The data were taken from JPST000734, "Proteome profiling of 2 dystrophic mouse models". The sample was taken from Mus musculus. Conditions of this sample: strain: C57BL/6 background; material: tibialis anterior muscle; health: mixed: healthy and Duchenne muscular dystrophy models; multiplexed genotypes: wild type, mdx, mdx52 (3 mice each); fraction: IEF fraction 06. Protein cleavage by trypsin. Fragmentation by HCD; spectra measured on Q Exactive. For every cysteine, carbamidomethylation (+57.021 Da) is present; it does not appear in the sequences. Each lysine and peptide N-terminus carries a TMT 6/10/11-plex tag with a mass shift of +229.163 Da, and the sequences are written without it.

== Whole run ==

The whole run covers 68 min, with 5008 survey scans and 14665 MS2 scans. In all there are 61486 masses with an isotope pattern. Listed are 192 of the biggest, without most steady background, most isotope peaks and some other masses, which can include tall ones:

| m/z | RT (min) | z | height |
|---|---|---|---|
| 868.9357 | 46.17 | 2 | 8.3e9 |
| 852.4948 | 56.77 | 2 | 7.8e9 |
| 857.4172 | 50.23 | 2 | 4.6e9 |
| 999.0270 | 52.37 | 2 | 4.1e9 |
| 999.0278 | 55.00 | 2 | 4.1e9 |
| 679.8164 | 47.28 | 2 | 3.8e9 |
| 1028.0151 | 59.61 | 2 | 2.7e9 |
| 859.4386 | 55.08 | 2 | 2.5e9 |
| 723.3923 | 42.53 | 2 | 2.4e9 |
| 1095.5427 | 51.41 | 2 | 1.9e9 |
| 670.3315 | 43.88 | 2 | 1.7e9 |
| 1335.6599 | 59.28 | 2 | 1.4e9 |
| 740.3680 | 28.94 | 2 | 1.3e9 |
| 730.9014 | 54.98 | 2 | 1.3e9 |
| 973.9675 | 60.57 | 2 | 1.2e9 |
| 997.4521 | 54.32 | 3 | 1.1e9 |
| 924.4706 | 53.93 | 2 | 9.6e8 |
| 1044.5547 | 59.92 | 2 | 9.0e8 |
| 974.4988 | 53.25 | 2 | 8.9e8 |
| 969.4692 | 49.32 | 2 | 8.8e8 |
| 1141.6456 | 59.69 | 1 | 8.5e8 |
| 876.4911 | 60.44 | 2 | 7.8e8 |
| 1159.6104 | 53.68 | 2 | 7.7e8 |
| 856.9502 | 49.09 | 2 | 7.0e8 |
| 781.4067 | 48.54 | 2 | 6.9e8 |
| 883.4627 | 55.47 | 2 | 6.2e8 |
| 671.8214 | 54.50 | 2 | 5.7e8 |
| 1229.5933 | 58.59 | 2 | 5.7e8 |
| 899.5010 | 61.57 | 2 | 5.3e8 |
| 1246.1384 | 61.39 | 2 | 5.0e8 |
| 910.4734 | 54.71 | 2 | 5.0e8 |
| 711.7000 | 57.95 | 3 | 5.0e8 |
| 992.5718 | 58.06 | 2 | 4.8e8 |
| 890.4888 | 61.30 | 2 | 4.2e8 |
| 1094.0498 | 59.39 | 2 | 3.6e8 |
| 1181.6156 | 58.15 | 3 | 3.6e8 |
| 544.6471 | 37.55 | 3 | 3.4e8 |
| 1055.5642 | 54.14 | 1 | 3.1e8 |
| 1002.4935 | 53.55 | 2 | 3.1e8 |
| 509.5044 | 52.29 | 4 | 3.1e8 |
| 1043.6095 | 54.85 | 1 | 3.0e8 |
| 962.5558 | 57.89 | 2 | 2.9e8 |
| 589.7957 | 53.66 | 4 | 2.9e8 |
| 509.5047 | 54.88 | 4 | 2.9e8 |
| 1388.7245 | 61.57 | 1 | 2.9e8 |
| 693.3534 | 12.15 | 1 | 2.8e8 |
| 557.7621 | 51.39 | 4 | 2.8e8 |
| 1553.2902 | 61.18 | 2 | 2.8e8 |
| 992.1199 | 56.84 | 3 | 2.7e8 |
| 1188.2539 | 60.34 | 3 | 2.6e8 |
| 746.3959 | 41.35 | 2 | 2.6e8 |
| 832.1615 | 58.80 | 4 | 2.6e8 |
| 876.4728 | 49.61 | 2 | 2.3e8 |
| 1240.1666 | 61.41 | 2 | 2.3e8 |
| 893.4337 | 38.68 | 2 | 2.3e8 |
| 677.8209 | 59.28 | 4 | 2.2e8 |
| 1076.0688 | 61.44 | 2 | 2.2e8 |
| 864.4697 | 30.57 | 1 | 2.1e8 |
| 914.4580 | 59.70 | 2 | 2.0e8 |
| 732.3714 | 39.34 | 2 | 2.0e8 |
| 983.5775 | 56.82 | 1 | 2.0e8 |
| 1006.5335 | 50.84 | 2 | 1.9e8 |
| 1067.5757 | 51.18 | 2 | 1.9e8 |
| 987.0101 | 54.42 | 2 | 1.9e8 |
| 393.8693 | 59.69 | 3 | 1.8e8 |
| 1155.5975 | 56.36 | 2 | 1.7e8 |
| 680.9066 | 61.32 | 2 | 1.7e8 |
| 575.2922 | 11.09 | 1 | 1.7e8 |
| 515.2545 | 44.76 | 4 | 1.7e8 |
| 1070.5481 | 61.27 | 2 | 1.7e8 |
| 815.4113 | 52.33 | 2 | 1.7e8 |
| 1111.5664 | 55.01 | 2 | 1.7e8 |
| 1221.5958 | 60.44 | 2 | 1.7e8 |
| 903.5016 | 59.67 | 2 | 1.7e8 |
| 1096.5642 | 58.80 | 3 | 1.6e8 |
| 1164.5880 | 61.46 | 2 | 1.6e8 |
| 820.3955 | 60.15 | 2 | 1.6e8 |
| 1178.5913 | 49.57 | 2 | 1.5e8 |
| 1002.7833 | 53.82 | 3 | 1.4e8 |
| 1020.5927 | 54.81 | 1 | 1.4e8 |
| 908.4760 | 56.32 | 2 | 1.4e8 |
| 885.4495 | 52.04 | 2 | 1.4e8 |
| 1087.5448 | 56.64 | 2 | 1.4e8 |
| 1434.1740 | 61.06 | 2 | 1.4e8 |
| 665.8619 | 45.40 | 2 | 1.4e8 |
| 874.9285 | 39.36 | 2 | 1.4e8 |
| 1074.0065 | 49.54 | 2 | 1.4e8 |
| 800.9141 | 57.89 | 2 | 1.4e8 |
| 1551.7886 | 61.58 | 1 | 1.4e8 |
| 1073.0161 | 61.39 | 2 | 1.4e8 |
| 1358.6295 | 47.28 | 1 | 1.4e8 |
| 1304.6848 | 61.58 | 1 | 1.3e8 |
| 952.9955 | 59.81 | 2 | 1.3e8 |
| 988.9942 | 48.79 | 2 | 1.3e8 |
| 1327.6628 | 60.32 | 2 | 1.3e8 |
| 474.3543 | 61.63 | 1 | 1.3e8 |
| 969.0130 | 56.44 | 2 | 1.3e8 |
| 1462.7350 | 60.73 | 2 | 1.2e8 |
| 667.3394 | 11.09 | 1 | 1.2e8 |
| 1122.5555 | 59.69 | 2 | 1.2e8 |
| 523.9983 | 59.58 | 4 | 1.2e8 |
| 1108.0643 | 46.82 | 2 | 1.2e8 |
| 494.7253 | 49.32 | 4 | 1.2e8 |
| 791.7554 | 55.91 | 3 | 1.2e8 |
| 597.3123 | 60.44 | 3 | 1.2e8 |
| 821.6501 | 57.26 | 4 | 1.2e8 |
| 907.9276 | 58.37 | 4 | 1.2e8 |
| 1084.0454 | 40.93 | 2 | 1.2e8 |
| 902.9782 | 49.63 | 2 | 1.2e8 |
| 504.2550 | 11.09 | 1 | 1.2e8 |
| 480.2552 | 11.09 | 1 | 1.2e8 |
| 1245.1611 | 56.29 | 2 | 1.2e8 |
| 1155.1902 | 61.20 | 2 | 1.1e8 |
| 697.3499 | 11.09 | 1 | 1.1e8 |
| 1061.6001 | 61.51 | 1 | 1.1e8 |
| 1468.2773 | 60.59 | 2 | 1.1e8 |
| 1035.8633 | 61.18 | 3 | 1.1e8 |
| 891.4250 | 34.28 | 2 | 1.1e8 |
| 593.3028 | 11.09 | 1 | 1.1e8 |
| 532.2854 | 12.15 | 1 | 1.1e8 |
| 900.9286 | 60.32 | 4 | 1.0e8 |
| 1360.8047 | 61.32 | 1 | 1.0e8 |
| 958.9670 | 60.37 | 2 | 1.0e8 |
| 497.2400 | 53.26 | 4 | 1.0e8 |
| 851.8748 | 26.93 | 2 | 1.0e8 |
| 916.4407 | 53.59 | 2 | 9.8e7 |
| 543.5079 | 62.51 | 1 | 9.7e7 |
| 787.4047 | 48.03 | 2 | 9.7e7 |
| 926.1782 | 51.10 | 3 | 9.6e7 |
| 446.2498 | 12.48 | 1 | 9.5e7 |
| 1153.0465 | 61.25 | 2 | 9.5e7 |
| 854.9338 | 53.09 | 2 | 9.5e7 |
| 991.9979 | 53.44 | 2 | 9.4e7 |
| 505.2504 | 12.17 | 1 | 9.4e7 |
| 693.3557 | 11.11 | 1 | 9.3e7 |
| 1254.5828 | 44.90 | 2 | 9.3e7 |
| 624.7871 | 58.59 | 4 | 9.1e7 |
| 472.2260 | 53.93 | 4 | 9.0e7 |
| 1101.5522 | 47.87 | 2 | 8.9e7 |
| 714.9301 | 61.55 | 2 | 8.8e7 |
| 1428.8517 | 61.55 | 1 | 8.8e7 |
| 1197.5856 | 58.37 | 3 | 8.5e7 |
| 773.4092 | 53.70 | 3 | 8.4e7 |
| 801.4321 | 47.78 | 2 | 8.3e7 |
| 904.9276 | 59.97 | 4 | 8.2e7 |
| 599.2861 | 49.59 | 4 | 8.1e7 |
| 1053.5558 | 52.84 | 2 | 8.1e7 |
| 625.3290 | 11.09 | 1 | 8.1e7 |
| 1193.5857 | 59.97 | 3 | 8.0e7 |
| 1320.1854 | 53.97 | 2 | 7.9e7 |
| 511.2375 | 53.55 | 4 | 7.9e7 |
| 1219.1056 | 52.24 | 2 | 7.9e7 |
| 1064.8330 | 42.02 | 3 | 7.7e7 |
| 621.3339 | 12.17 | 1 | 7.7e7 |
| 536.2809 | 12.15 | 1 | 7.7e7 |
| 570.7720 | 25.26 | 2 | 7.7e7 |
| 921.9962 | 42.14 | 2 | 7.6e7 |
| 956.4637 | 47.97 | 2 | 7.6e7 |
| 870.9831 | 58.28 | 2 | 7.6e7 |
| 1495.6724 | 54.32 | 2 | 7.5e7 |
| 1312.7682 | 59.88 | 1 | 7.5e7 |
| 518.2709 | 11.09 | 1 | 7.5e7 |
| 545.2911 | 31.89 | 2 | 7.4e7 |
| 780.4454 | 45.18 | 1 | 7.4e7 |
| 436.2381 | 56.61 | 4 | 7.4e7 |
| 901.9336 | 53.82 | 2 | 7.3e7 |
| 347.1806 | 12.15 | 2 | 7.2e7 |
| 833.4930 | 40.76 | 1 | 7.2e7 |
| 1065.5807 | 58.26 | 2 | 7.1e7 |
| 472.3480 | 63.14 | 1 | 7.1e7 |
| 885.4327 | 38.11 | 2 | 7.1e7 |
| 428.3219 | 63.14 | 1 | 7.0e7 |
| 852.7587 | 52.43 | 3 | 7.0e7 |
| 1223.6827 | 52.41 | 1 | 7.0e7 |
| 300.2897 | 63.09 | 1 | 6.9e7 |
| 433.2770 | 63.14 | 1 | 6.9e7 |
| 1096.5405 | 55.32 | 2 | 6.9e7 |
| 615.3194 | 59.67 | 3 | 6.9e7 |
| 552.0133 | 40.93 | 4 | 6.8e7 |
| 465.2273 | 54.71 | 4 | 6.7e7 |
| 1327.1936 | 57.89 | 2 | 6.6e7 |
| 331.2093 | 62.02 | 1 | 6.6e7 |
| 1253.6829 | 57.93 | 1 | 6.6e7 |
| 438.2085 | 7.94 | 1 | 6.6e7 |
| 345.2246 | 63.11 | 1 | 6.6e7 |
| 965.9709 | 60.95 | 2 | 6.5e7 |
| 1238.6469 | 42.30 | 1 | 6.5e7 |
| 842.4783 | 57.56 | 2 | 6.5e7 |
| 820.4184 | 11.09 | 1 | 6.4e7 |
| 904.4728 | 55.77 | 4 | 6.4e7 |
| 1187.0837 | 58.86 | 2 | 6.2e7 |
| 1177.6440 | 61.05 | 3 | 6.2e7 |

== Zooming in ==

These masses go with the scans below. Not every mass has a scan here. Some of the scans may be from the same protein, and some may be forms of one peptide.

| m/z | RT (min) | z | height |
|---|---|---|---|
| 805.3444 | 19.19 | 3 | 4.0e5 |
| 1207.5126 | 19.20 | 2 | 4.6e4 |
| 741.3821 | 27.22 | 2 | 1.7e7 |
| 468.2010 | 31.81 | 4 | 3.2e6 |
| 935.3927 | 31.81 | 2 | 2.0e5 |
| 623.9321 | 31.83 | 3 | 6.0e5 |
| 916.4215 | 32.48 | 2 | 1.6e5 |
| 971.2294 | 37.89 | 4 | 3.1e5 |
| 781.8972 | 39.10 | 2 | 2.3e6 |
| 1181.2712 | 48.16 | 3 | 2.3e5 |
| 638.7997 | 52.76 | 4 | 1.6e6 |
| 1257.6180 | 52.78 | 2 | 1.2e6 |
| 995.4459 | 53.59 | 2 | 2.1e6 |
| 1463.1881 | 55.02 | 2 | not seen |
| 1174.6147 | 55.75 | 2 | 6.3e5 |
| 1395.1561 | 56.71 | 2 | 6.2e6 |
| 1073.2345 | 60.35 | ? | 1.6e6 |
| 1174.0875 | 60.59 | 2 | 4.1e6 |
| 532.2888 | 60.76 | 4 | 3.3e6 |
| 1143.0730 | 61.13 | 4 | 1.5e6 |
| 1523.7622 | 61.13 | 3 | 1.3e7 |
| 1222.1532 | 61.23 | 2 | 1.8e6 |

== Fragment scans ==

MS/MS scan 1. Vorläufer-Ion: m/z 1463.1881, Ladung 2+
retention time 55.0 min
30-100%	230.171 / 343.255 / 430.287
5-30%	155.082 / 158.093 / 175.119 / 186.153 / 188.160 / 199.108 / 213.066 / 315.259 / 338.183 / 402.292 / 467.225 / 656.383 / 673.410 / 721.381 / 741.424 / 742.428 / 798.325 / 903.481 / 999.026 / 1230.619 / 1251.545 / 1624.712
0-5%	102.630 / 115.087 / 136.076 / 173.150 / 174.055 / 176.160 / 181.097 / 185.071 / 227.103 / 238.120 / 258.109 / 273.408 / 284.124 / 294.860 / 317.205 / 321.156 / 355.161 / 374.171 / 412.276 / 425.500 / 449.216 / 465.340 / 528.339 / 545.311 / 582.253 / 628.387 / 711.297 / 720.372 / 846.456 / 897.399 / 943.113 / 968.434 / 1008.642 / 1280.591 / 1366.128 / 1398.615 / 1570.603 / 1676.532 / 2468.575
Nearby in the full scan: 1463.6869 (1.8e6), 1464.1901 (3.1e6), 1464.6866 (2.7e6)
Top candidate: LSPEW[Trp->Kynurenin]GPTEAPEFPGEAVSEDEYR (prob. 90%)
Source protein: Obscurin (Obscn, A2AAJ9)
Fragment assignments: 175.119 [y1]; 338.183 [y2]; 467.225 [y3]; 582.253 [y4]; 711.297 [y5]; 798.325 [y6]; 897.399 [y7]; 968.434 [y8]; 1251.545 [y11]; 1398.615 [y12]; 1624.712 [y14]; 343.255 [b1]; 430.287 [b2]; 656.383 [b4]; 846.456 [b5]; 903.481 [b6]; 1230.619 [b9]; 158.093 [y1-NH3]; 321.156 [y2-NH3]; 449.216 [y3-H2O]; 412.276 [b2-H2O]; 315.259 [a1]; 402.292 [a2]; 628.387 [a4]; 155.082 [GP internal]; 181.097 [PT-H2O internal]; 199.108 [PT internal]; 227.103 [PE internal]; 258.109 [GEA internal]; 284.124 [PGE internal]; 355.161 [PGEA internal]; 374.171 [PEF internal]; 136.076 [imm. Y]; 230.171 [cleaved tag]

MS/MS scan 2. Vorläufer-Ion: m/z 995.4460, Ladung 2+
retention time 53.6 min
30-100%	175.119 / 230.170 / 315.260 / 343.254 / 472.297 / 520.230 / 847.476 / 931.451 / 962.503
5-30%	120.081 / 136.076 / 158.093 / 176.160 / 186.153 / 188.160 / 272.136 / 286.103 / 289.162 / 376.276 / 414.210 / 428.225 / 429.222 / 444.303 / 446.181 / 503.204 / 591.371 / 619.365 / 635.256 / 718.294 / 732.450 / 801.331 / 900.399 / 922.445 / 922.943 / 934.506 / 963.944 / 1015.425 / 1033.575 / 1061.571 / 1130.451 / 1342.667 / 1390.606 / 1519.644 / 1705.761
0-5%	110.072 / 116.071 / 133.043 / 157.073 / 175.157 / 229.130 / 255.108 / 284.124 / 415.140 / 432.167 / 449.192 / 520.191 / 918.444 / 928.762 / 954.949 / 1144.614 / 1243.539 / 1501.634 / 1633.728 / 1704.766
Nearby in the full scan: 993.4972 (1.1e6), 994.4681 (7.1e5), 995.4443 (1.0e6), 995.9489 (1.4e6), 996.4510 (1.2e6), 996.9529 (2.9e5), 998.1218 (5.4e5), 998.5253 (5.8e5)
Top candidate: IEFLDDVM[Oxidation]M[Oxidation]DACNR (prob. 99%)
Source protein: Probable D-lactate dehydrogenase, mitochondrial (Ldhd, Q7TNG8)
Fragment assignments: 175.119 [y1]; 289.162 [y2]; 449.192 [y3]; 520.230 [y4]; 635.256 [y5]; 343.254 [b1]; 472.297 [b2]; 619.365 [b3]; 732.450 [b4]; 847.476 [b5]; 962.503 [b6]; 1061.571 [b7]; 158.093 [y1-NH3]; 272.136 [y2-NH3]; 432.167 [y3-NH3]; 503.204 [y4-NH3]; 718.294 [y6-CH4SO]; 1144.614 [b8-CH4SO]; 315.260 [a1]; 444.303 [a2]; 591.371 [a3]; 934.506 [a6]; 1033.575 [a7]; 120.081 [imm. F]; 133.043 [imm. C(cam)]; 230.170 [cleaved tag]

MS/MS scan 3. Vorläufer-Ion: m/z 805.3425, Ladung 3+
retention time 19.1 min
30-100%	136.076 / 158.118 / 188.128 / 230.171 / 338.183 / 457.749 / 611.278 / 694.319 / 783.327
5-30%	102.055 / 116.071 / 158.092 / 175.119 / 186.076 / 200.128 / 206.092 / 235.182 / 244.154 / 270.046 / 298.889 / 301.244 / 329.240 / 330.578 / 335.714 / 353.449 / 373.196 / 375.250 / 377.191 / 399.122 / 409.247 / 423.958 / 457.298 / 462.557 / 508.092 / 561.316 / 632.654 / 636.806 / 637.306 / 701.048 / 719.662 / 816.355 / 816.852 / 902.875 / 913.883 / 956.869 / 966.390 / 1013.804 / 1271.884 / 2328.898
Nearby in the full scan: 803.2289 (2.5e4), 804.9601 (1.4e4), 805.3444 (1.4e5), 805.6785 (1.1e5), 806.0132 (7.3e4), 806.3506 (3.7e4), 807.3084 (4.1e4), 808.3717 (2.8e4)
Top candidate: VQGREDENDDEDGDSGEYR (prob. 99%)
Source protein: Histidine-rich calcium-binding protein (Hrc, Q9WVE4)
Fragment assignments: 175.119 [y1]; 338.183 [y2]; 611.278 [y5]; 783.327 [y7]; 329.240 [b1]; 457.298 [b2]; 335.714 [b4²⁺]; 457.749 [b6²⁺]; 636.806 [b9²⁺]; 694.319 [b10²⁺]; 816.355 [b12²⁺]; 158.092 [y1-NH3]; 301.244 [a1]; 102.055 [imm. E]; 136.076 [imm. Y]; 230.171 [cleaved tag]; 637.306 [b9²⁺ iso1]; 816.852 [b12²⁺ iso1]

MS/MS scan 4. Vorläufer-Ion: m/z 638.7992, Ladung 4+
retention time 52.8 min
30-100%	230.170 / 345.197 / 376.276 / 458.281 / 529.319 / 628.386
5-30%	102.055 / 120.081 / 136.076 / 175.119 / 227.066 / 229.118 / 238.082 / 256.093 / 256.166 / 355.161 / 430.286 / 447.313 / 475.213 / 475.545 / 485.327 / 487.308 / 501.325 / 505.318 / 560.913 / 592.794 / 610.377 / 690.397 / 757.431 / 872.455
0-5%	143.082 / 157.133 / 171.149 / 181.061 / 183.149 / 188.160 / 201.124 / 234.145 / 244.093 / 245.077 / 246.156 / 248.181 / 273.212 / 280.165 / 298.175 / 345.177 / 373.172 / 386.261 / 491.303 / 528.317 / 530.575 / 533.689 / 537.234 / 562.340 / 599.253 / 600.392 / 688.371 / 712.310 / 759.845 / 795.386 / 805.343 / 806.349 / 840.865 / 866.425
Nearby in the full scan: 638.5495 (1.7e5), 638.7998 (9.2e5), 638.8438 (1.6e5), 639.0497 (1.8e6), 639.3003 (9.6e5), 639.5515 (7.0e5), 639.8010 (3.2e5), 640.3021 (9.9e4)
Top candidate: DLAVEDAGEYLCVCGQEK with a calcium ion in place of two protons (+37.947 Da); the site is not settled (prob. 90%)
Source protein: Obscurin (Obscn, A2AAJ9)
Fragment assignments: 376.276 [y1]; 505.318 [y2]; 690.397 [y4]; 805.343 [y11²⁺]; 840.865 [y12²⁺]; 345.197 [b1]; 458.281 [b2]; 529.319 [b3]; 628.386 [b4]; 757.431 [b5]; 872.455 [b6]; 487.308 [y2-H2O]; 610.377 [b4-H2O]; 430.286 [a2]; 501.325 [a3]; 600.392 [a4]; 201.124 [VE-CO internal]; 227.066 [ED-H2O internal]; 229.118 [VE internal]; 244.093 [DAG internal]; 245.077 [ED internal]; 102.055 [imm. E]; 136.076 [imm. Y]; 230.170 [cleaved tag]

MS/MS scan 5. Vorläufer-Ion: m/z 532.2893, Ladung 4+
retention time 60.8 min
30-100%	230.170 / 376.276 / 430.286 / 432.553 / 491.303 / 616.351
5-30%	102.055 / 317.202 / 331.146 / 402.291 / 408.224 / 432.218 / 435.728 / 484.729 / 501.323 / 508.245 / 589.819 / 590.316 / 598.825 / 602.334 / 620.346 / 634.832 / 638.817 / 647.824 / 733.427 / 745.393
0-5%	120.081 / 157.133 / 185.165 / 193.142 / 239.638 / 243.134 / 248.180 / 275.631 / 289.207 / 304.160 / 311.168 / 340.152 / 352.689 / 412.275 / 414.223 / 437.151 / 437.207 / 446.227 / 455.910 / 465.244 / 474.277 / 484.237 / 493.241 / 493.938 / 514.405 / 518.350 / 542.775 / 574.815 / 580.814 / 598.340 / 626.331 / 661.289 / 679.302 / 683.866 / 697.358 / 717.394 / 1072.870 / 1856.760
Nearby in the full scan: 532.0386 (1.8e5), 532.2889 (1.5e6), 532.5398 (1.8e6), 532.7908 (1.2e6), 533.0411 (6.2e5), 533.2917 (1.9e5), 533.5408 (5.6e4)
Top candidate: SLADELALVDVLEDK and a calcium ion in place of two protons (+37.947 Da), position not fixed by the fragments (prob. 90%)
Source protein: L-lactate dehydrogenase B chain (Ldhb, P16125)
Fragment assignments: 376.276 [y1]; 491.303 [y2]; 620.346 [y3]; 733.427 [y4]; 493.241 [y6²⁺]; 542.775 [y7²⁺]; 634.832 [y9²⁺]; 317.202 [b1]; 430.286 [b2]; 501.323 [b3]; 616.351 [b4]; 745.393 [b5]; 474.277 [y2-NH3]; 602.334 [y3-H2O]; 484.237 [y6-H2O²⁺]; 484.729 [y6-NH3²⁺]; 590.316 [y8-H2O²⁺]; 412.275 [b2-H2O]; 598.340 [b4-H2O]; 289.207 [a1]; 402.291 [a2]; 717.394 [a5]; 243.134 [EL internal]; 102.055 [imm. E]; 230.170 [cleaved tag]

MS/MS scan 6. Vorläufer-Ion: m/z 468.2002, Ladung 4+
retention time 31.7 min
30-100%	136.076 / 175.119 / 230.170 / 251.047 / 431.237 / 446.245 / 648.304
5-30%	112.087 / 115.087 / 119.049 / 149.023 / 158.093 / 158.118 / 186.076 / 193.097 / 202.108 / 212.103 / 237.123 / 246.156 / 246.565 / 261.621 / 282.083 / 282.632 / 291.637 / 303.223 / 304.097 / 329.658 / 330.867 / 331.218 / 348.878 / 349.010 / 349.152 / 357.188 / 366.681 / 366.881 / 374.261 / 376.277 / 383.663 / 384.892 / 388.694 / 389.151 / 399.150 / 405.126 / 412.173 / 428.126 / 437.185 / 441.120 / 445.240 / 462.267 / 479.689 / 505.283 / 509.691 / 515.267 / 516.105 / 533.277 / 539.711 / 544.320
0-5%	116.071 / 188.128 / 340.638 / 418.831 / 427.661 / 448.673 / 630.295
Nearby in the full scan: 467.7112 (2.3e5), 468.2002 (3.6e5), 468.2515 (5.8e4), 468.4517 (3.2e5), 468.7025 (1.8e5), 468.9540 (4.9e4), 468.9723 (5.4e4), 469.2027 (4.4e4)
Top candidate: TDSDTYTCDIGQAR, carrying a calcium ion in place of two protons (+37.947 Da) at an undetermined site (prob. 90%)
Source protein: Obscurin (Obscn, A2AAJ9)
Fragment assignments: 175.119 [y1]; 246.156 [y2]; 431.237 [y4]; 544.320 [y5]; 349.152 [y6²⁺]; 479.689 [y8²⁺]; 331.218 [b1]; 446.245 [b2]; 533.277 [b3]; 648.304 [b4]; 158.093 [y1-NH3]; 357.188 [y3-NH3]; 340.638 [y6-NH3²⁺]; 515.267 [b3-H2O]; 630.295 [b4-H2O]; 303.223 [a1]; 505.283 [a3]; 112.087 [imm. R-NH3]; 136.076 [imm. Y]; 230.170 [cleaved tag]

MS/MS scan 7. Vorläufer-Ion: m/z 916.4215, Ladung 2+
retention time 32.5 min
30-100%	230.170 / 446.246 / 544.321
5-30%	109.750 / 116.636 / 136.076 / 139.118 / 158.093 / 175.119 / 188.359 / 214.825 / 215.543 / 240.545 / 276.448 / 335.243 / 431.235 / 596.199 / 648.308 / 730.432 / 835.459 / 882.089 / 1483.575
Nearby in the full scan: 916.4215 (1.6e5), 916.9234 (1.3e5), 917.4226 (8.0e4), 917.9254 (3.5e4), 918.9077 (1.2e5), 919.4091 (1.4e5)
Compared with scan 6, the neutral mass is about 37.94 Da lighter. Recurring here: scan 6's b2, b4, y1, y4 and y5.
Top candidate: TDSDTYTCDIGQAR (prob. 90%)
Source protein: Obscurin (Obscn, A2AAJ9)
Fragment assignments: 175.119 [y1]; 431.235 [y4]; 544.321 [y5]; 446.246 [b2]; 648.308 [b4]; 158.093 [y1-NH3]; 136.076 [imm. Y]; 230.170 [cleaved tag]

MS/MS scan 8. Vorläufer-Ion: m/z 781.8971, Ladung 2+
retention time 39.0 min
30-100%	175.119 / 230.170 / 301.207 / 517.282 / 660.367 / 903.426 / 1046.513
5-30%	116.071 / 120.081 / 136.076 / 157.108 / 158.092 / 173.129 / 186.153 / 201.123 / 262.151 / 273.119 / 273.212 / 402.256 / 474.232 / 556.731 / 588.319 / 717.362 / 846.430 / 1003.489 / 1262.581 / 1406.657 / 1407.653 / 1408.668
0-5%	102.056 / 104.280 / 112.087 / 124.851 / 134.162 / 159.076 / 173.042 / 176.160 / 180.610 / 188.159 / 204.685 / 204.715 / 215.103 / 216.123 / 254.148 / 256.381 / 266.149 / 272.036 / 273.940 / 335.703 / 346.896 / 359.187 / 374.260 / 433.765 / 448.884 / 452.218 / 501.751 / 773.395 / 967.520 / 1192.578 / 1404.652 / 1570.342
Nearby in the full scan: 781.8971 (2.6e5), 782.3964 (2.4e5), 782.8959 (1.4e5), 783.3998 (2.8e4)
Top candidate: ATDAEADVASLN[Deamidated]R (prob. 99%)
Source protein: Tropomyosin alpha-1 chain (Tpm1, P58771) (or a close relative)
Fragment assignments: 175.119 [y1]; 660.367 [y6]; 846.430 [y8]; 1046.513 [y10]; 1262.581 [y12]; 301.207 [b1]; 402.256 [b2]; 517.282 [b3]; 588.319 [b4]; 717.362 [b5]; 903.426 [b7]; 157.108 [y1-H2O]; 158.092 [y1-NH3]; 273.119 [y2-NH3]; 273.212 [a1]; 374.260 [a2]; 159.076 [AS internal]; 173.129 [SL-CO internal]; 201.123 [SL internal]; 215.103 [DV internal]; 102.056 [imm. E]; 112.087 [imm. R-NH3]; 230.170 [cleaved tag]

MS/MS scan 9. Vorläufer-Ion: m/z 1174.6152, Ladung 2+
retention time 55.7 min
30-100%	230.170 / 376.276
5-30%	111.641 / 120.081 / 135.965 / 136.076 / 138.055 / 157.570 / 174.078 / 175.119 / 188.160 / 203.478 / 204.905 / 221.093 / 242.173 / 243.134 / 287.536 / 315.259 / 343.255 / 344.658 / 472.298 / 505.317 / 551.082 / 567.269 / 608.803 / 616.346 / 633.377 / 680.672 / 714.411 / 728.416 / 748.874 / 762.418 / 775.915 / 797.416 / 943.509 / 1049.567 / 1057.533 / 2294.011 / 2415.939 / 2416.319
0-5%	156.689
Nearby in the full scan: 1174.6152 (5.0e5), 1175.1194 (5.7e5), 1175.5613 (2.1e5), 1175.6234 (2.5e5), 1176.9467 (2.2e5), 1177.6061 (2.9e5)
Top candidate: LEQQVDDLESSLEQEK (prob. 99%)
Source protein: Myosin-3 (Myh3, P13541)
Fragment assignments: 376.276 [y1]; 505.317 [y2]; 633.377 [y3]; 762.418 [y4]; 1049.567 [y7]; 343.255 [b1]; 472.298 [b2]; 728.416 [b4]; 1057.533 [b7]; 616.346 [y3-NH3]; 315.259 [a1]; 230.170 [cleaved tag]

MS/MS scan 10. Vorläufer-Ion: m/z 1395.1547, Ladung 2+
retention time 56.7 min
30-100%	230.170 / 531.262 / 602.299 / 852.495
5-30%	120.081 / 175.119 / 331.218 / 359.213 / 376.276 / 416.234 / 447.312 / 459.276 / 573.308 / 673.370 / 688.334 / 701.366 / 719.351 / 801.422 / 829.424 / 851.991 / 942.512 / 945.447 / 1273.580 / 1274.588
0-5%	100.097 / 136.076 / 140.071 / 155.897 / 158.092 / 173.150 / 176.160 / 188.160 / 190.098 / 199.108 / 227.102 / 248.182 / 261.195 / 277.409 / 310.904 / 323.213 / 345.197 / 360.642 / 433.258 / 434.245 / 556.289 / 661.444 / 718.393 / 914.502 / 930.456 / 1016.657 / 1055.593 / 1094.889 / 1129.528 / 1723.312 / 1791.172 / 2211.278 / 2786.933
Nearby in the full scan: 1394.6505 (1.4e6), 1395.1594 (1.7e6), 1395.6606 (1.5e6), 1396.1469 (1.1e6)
Top candidate: EGDAVQLLCQGDGSPSPEYSFFR isolated at M+1 (prob. 70%); or EGDAVQLLCQ[Deamidated]GDGSPSPEYSFFR (prob. 30%)
Source protein: Basal cell adhesion molecule (Bcam, Q9R069)
Fragment assignments (first sequence): 175.119 [y1]; 556.289 [y4]; 719.351 [y5]; 945.447 [y7]; 1129.528 [y9]; 1273.580 [y11]; 359.213 [b1]; 416.234 [b2]; 531.262 [b3]; 602.299 [b4]; 701.366 [b5]; 829.424 [b6]; 942.512 [b7]; 1055.593 [b8]; 158.092 [y1-NH3]; 331.218 [a1]; 673.370 [a5]; 199.108 [PE-CO internal]; 227.102 [PE internal]; 120.081 [imm. F]; 136.076 [imm. Y]; 230.170 [cleaved tag]; 1274.588 [y11 iso1]

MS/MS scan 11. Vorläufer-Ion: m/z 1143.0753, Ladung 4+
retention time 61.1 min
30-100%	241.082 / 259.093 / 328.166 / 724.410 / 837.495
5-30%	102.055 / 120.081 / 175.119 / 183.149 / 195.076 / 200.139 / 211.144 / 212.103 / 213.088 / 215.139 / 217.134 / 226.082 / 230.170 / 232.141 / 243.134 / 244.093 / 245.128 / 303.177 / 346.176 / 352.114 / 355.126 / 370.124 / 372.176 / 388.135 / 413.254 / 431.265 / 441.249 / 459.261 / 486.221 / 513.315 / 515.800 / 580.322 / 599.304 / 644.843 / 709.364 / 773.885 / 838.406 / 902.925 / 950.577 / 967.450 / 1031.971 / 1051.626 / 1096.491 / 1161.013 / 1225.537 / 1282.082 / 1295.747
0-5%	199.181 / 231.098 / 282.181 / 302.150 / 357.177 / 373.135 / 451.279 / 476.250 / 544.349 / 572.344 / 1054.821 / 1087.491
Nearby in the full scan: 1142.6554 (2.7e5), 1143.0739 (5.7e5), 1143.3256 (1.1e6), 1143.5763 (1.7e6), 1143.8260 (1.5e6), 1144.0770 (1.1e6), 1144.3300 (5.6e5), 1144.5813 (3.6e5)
Top candidate: KQGEEEEEEEEEEEEEILEENLLPFTIIPNPLAGR (prob. 99%)
Source protein: Histidine-rich calcium-binding protein (Hrc, Q9WVE4)
Fragment assignments: 175.119 [y1]; 232.141 [y2]; 303.177 [y3]; 513.315 [y5]; 724.410 [y7]; 837.495 [y8]; 950.577 [y9]; 1051.626 [y10]; 1295.747 [y12]; 451.279 [b4²⁺]; 515.800 [b5²⁺]; 580.322 [b6²⁺]; 644.843 [b7²⁺]; 709.364 [b8²⁺]; 773.885 [b9²⁺]; 838.406 [b10²⁺]; 902.925 [b11²⁺]; 967.450 [b12²⁺]; 1031.971 [b13²⁺]; 1096.491 [b14²⁺]; 1161.013 [b15²⁺]; 1225.537 [b16²⁺]; 1282.082 [b17²⁺]; 1087.491 [b14-H2O²⁺]; 183.149 [LP-CO internal]; 211.144 [LP internal]; 212.103 [PN internal]; 215.139 [TI internal]; 217.134 [PF-CO internal]; 226.082 [EN-H2O internal]; 231.098 [EE-CO internal]; 241.082 [EE-H2O internal]; 243.134 [EI internal]; 244.093 [EN internal]; 245.128 [PF internal]; 259.093 [EE internal]; 282.181 [PLA internal]; 328.166 [PFT-H2O internal]; 346.176 [PFT internal]; 355.126 [EEN-H2O internal]; 357.177 [ENL internal]; 370.124 [EEE-H2O internal]; 372.176 [EEI internal]; 373.135 [EEN internal]; 388.135 [EEE internal]; 459.261 [LPFT internal]; 486.221 [LEEN internal]; 572.344 [PFTII internal]; 102.055 [imm. E]; 120.081 [imm. F]; 230.170 [cleaved tag]

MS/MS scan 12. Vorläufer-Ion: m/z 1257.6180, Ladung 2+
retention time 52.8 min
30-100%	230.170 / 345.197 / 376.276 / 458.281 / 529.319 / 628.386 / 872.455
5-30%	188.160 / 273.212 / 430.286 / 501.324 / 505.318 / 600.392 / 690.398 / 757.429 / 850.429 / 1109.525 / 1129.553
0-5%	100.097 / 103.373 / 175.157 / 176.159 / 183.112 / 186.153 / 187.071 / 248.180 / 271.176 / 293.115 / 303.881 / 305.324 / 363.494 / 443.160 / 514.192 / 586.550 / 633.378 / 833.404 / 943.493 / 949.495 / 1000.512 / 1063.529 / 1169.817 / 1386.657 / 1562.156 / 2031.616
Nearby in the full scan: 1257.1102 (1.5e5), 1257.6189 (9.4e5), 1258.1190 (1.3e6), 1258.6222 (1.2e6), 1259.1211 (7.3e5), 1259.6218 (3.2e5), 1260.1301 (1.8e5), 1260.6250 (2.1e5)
Against scan 4, this peptide measures about 37.95 Da lighter. The peaks in common include that scan's b2, b3, b4, b5, b6, y1, y2 and y4.
Top candidate: DLAVEDAGEYLCVCGQEK (prob. 99%)
Source protein: Obscurin (Obscn, A2AAJ9)
Fragment assignments: 376.276 [y1]; 505.318 [y2]; 633.378 [y3]; 690.398 [y4]; 850.429 [y5]; 949.495 [y6]; 1109.525 [y7]; 345.197 [b1]; 458.281 [b2]; 529.319 [b3]; 628.386 [b4]; 757.429 [b5]; 872.455 [b6]; 943.493 [b7]; 1000.512 [b8]; 1129.553 [b9]; 833.404 [y5-NH3]; 430.286 [a2]; 501.324 [a3]; 600.392 [a4]; 187.071 [DA internal]; 293.115 [EY internal]; 230.170 [cleaved tag]

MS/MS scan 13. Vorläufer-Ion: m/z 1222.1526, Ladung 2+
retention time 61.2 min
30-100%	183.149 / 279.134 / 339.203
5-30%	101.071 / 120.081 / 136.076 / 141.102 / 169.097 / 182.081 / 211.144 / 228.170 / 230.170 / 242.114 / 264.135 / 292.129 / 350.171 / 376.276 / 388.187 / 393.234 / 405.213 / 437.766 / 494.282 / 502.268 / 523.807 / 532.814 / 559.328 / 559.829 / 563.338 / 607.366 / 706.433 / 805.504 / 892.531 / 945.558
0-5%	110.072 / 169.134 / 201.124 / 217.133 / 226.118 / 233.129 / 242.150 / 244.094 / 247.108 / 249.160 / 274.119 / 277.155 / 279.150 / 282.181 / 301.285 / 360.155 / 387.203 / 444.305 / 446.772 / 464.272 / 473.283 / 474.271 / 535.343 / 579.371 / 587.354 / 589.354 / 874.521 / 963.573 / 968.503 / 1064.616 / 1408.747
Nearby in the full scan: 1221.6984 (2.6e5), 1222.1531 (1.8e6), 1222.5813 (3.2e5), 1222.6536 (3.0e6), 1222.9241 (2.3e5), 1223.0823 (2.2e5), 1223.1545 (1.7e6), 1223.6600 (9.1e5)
Top candidate: YTIVVSATASDAAPLQYLAPY (prob. 99%)
Source protein: ATP synthase F(1) complex subunit alpha, mitochondrial (Atp5f1a, Q03265)
Fragment assignments: 182.081 [y1]; 279.134 [y2]; 350.171 [y3]; 393.234 [b1]; 494.282 [b2]; 607.366 [b3]; 706.433 [b4]; 805.504 [b5]; 892.531 [b6]; 963.573 [b7]; 1064.616 [b8]; 1408.747 [b12]; 589.354 [b3-H2O]; 874.521 [b6-H2O]; 945.558 [b7-H2O]; 579.371 [a3]; 141.102 [AP-CO internal]; 169.097 [AP internal]; 183.149 [PL-CO internal]; 211.144 [PL internal]; 242.150 [LQ internal]; 249.160 [YL-CO internal]; 264.135 [QY-CO internal]; 277.155 [YL internal]; 282.181 [APL internal]; 292.129 [QY internal]; 339.203 [PLQ internal]; 405.213 [LQY internal]; 502.268 [PLQY internal]; 101.071 [imm. Q]; 136.076 [imm. Y]; 230.170 [cleaved tag]

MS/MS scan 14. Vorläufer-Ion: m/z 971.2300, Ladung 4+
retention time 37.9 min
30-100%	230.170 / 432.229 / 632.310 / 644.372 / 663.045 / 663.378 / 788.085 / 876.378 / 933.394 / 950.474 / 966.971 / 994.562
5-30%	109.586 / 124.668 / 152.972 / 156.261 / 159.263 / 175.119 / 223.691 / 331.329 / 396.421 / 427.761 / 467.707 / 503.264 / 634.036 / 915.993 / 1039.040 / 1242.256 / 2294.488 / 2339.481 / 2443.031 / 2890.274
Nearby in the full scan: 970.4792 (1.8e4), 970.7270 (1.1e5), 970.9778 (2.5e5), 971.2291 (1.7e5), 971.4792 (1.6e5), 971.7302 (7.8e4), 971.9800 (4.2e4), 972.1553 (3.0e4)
Top candidate: SDAEEDGVTGSQDEEDSKPKAEEDEILNR isolated at M+2 (prob. 90%)
Source protein: Calnexin (Canx, P35564)
Fragment assignments: 175.119 [y1]; 644.372 [y5]; 634.036 [y12³⁺]; 663.045 [y13³⁺]; 432.229 [b2]; 503.264 [b3]; 632.310 [b4]; 876.378 [b6]; 933.394 [b7]; 230.170 [cleaved tag]; 663.378 [y13³⁺ iso1]

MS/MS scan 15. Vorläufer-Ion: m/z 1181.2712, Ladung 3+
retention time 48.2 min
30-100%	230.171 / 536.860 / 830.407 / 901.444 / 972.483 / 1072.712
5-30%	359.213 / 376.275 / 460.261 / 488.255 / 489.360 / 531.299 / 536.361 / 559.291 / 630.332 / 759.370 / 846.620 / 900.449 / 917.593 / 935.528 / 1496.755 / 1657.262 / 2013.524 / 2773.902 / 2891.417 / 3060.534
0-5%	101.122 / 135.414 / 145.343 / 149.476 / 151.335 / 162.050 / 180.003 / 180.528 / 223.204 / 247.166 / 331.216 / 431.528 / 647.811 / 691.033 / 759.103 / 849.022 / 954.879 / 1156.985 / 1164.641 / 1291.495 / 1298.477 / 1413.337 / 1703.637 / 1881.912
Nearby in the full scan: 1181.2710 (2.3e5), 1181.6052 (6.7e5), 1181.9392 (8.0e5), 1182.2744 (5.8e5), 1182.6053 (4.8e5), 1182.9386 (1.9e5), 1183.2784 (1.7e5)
Top candidate: EEAAEAAAPASQNGDDLENLEDPEKLK (prob. 90%)
Source protein: C->U-editing enzyme APOBEC-2 (Apobec2, Q9WV35)
Fragment assignments: 376.275 [y1]; 489.360 [y2]; 846.620 [y3]; 1072.712 [y5]; 536.860 [y5²⁺]; 359.213 [b1]; 488.255 [b2]; 559.291 [b3]; 630.332 [b4]; 759.370 [b5]; 830.407 [b6]; 901.444 [b7]; 972.483 [b8]; 331.216 [a1]; 460.261 [a2]; 531.299 [a3]; 230.171 [cleaved tag]

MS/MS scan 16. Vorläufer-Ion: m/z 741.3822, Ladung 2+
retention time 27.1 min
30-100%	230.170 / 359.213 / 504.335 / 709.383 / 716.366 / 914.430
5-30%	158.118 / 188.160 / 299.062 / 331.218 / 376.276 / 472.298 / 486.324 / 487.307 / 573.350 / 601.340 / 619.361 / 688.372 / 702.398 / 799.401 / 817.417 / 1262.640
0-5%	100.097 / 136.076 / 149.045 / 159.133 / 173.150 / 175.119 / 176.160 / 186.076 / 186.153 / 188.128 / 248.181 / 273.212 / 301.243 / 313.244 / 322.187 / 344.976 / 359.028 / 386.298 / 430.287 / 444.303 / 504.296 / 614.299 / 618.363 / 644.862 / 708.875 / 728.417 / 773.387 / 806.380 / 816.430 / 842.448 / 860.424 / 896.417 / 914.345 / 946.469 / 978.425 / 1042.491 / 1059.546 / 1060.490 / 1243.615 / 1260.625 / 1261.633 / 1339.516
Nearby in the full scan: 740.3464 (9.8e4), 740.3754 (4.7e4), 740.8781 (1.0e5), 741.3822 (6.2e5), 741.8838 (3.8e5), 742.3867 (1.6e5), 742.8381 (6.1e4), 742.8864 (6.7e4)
Top candidate: ELEDM[Oxidation]N[Deamidated]QK (prob. 99%)
Source protein: Troponin I, fast skeletal muscle (Tnni2, P13412)
Fragment assignments: 376.276 [y1]; 504.335 [y2]; 619.361 [y3]; 359.213 [b1]; 472.298 [b2]; 601.340 [b3]; 716.366 [b4]; 978.425 [b6]; 486.324 [y2-H2O]; 487.307 [y2-NH3]; 702.398 [y4-CH4SO]; 946.469 [y6-CH4SO]; 1059.546 [y7-CH4SO]; 799.401 [b5-CH4SO]; 914.430 [b6-CH4SO]; 1042.491 [b7-CH4SO]; 331.218 [a1]; 444.303 [a2]; 573.350 [a3]; 688.372 [a4]; 709.383 [p-CH4SO²⁺]; 230.170 [cleaved tag]

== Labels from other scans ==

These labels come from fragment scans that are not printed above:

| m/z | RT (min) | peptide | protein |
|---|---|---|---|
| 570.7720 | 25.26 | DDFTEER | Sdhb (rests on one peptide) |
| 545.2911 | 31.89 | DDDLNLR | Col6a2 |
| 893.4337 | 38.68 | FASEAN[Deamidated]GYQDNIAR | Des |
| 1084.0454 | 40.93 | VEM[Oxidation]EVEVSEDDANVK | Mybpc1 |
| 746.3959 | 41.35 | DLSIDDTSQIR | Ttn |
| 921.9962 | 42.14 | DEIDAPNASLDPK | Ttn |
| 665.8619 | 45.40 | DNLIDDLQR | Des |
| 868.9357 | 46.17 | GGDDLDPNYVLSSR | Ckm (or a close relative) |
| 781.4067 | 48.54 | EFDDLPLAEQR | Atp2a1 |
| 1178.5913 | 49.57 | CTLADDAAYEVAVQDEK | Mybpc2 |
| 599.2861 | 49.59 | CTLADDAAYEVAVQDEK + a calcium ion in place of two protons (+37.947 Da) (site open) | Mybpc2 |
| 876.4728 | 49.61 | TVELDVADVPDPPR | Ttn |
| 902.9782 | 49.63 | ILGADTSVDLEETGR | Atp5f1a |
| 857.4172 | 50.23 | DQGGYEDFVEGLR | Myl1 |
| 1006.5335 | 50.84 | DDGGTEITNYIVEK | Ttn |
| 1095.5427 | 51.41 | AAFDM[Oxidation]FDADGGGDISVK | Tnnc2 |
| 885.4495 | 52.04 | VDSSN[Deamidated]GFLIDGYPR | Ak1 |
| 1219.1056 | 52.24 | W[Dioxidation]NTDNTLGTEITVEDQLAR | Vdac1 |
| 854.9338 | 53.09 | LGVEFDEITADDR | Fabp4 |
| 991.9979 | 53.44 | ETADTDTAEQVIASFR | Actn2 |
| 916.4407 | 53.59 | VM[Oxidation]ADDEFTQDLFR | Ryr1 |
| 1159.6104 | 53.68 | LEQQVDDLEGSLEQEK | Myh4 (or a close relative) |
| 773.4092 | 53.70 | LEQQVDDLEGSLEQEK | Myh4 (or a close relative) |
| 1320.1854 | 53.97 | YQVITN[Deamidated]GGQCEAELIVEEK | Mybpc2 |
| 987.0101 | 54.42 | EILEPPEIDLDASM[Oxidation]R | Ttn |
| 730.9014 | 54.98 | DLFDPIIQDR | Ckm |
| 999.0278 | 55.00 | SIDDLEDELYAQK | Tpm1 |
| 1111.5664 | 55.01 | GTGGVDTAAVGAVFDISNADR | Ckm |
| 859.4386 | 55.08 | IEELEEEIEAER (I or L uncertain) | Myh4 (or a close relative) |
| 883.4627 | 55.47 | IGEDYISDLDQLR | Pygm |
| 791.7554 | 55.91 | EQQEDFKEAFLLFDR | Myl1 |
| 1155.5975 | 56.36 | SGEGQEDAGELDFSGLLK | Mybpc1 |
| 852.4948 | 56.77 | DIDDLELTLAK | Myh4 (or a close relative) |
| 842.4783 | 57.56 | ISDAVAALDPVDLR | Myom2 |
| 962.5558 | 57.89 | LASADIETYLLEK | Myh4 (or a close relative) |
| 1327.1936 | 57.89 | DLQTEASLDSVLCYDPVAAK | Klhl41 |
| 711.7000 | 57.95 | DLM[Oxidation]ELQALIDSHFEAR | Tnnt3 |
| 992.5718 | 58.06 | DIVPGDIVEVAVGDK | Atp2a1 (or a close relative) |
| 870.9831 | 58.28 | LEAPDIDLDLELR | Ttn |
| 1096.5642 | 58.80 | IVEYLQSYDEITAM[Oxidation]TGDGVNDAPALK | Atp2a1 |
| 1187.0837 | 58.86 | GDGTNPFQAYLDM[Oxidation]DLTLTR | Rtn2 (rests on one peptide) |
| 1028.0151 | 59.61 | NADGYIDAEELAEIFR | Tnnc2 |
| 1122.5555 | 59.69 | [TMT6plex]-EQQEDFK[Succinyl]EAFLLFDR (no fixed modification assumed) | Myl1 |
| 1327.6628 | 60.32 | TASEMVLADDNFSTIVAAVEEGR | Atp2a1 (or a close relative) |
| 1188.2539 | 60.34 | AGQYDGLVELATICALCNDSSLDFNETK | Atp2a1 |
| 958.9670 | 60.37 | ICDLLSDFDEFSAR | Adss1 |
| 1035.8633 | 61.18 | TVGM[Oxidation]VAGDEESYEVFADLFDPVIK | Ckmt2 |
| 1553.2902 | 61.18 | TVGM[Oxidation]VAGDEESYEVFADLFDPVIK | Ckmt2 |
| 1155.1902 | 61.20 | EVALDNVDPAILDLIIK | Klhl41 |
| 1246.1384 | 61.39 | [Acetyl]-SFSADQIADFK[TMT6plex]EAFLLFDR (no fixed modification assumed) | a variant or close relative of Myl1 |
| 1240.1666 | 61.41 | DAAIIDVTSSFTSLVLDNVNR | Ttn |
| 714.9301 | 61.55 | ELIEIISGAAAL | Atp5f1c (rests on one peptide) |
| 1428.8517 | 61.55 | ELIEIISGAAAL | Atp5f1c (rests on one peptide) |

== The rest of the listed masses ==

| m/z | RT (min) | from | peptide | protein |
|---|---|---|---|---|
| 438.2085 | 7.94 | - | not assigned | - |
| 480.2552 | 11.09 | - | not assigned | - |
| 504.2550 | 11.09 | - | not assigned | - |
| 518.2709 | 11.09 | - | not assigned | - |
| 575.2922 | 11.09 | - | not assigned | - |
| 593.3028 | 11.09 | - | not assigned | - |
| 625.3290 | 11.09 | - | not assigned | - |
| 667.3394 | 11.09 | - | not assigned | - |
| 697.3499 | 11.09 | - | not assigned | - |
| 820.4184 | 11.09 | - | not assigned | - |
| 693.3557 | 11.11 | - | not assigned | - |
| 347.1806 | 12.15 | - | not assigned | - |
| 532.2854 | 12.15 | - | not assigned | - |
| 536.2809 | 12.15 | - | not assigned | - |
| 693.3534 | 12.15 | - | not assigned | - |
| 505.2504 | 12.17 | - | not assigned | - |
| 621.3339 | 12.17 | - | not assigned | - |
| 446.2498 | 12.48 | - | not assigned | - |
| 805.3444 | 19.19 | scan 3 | VQGREDENDDEDGDSGEYR | Hrc |
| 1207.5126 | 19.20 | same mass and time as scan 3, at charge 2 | VQGREDENDDEDGDSGEYR | Hrc |
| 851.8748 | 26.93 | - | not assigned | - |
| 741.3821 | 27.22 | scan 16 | ELEDM[Oxidation]N[Deamidated]QK | Tnni2 |
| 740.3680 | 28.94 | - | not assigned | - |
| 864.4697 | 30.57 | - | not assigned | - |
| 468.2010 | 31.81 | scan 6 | TDSDTYTCDIGQAR plus a calcium ion in place of two protons (+37.947 Da), site not determined | Obscn |
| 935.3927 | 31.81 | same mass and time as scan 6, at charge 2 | TDSDTYTCDIGQAR plus a calcium ion in place of two protons (+37.947 Da), site not determined | Obscn |
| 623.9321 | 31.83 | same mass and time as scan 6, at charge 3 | TDSDTYTCDIGQAR, carrying a calcium ion in place of two protons (+37.947 Da) at an undetermined site | Obscn |
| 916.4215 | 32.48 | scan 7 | TDSDTYTCDIGQAR | Obscn |
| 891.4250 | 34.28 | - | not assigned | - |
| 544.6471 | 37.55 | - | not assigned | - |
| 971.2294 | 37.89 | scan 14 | SDAEEDGVTGSQDEEDSKPKAEEDEILNR isolated at M+2 | Canx |
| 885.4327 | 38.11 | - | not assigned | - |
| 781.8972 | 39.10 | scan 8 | ATDAEADVASLN[Deamidated]R | Tpm1 (or a close relative) |
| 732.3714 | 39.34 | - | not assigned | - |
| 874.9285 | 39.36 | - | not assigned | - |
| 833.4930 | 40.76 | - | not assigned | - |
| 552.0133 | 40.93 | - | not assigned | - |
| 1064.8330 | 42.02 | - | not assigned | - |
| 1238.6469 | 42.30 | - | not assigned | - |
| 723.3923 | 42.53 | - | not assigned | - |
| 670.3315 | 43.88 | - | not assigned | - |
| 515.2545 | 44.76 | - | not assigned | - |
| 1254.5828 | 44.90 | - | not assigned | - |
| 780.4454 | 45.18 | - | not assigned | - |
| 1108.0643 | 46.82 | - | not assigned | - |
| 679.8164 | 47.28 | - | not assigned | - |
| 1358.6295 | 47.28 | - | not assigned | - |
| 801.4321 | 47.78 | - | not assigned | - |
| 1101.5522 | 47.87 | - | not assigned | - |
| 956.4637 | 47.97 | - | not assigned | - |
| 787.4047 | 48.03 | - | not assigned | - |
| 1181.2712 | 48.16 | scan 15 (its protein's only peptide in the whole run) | EEAAEAAAPASQNGDDLENLEDPEKLK | Apobec2 (rests on one peptide) |
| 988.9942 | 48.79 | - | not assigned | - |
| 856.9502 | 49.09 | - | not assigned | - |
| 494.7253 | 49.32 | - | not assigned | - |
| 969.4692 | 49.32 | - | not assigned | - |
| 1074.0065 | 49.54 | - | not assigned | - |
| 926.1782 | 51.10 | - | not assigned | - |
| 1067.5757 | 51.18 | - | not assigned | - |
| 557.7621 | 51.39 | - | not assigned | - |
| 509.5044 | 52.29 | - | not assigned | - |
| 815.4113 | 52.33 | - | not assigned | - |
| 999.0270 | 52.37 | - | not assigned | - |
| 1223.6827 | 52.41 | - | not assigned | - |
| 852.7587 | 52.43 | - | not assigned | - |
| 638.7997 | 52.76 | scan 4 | DLAVEDAGEYLCVCGQEK and a calcium ion in place of two protons (+37.947 Da), position not fixed by the fragments | Obscn |
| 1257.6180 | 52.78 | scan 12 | DLAVEDAGEYLCVCGQEK | Obscn |
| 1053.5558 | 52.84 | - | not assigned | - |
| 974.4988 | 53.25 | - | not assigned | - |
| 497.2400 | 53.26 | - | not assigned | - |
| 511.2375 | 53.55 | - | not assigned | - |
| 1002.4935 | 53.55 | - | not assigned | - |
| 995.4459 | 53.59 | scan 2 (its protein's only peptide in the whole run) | IEFLDDVM[Oxidation]M[Oxidation]DACNR | Ldhd (rests on one peptide) |
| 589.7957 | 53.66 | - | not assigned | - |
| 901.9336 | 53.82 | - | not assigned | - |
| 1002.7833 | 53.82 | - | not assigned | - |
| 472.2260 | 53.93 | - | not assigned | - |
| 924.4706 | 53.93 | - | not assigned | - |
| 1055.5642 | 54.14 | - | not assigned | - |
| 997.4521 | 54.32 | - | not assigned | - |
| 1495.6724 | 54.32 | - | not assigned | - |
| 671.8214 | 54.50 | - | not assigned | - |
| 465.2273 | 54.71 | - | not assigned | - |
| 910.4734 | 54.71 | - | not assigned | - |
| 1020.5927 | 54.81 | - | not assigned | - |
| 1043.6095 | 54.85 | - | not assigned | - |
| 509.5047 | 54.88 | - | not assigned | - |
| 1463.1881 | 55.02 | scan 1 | LSPEW[Trp->Kynurenin]GPTEAPEFPGEAVSEDEYR | Obscn |
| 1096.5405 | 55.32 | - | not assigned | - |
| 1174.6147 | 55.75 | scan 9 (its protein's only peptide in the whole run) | LEQQVDDLESSLEQEK | Myh3 (rests on one peptide) |
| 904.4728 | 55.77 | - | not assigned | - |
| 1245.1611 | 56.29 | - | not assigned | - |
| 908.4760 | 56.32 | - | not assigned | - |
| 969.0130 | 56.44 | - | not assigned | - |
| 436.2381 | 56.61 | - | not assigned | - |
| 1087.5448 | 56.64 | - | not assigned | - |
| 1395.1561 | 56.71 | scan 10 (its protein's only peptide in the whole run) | EGDAVQLLCQGDGSPSPEYSFFR isolated at M+1 (uncertain) | Bcam (rests on one peptide) |
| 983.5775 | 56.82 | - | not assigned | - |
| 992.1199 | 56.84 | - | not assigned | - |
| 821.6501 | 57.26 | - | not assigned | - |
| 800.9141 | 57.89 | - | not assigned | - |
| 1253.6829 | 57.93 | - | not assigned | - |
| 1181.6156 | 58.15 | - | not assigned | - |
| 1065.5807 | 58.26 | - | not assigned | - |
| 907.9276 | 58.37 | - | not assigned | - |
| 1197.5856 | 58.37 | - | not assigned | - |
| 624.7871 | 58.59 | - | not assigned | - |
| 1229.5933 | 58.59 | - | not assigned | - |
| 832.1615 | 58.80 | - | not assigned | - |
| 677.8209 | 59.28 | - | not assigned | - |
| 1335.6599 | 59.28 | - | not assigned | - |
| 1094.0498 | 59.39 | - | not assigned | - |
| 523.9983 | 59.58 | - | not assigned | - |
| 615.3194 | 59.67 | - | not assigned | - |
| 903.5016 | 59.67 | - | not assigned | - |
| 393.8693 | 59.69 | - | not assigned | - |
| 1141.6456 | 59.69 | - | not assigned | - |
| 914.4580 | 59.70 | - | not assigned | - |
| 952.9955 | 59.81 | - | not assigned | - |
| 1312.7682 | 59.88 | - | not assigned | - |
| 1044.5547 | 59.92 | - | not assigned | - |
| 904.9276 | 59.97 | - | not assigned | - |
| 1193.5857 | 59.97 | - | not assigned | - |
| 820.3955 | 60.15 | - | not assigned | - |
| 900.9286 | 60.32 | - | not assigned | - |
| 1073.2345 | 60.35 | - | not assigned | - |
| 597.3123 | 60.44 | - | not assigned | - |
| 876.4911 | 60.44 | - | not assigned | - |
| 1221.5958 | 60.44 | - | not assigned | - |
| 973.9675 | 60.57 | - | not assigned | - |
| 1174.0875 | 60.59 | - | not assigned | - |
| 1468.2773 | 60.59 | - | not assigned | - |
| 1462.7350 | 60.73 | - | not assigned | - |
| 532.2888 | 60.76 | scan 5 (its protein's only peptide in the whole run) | SLADELALVDVLEDK with a calcium ion in place of two protons (+37.947 Da); the site is not settled | Ldhb (rests on one peptide) |
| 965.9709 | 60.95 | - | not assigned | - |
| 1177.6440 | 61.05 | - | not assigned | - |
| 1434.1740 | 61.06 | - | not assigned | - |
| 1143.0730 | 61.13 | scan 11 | KQGEEEEEEEEEEEEEILEENLLPFTIIPNPLAGR | Hrc |
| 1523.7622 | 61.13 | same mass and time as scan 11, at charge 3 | KQGEEEEEEEEEEEEEILEENLLPFTIIPNPLAGR | Hrc |
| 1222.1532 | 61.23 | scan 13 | YTIVVSATASDAAPLQYLAPY | Atp5f1a |
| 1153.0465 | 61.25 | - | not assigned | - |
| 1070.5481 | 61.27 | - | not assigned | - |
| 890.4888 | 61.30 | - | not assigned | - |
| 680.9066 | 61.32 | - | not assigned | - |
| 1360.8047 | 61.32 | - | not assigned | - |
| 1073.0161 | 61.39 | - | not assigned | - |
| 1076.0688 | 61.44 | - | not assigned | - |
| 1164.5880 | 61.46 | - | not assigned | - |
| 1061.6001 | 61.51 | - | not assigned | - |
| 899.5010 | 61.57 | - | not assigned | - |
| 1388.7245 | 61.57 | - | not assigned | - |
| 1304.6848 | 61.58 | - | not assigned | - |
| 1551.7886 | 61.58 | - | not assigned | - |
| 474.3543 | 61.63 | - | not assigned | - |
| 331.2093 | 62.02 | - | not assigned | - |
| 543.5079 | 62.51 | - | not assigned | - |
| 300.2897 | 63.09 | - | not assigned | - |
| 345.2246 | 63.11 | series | likely a PEG-type polymer or detergent, in a series 44.026 Da apart in neutral mass | - |
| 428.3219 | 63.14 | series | likely a PEG-type polymer or detergent, in a series 44.026 Da apart in neutral mass | - |
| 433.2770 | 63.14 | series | likely a PEG-type polymer or detergent, in a series 44.026 Da apart in neutral mass | - |
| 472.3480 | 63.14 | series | likely a PEG-type polymer or detergent, in a series 44.026 Da apart in neutral mass | - |

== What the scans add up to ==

- Scans 1, 4, 6, 7 and 12: 3 peptides of Obscurin (Obscn, A2AAJ9). These scans cover residues 3412-3425, 4542-4559 and 6617-6640 of its 8886 residues.
- Scans 3 and 11: 2 peptides of Histidine-rich calcium-binding protein (Hrc, Q9WVE4). These scans cover residues 258-276 and 599-633 of its 738 residues.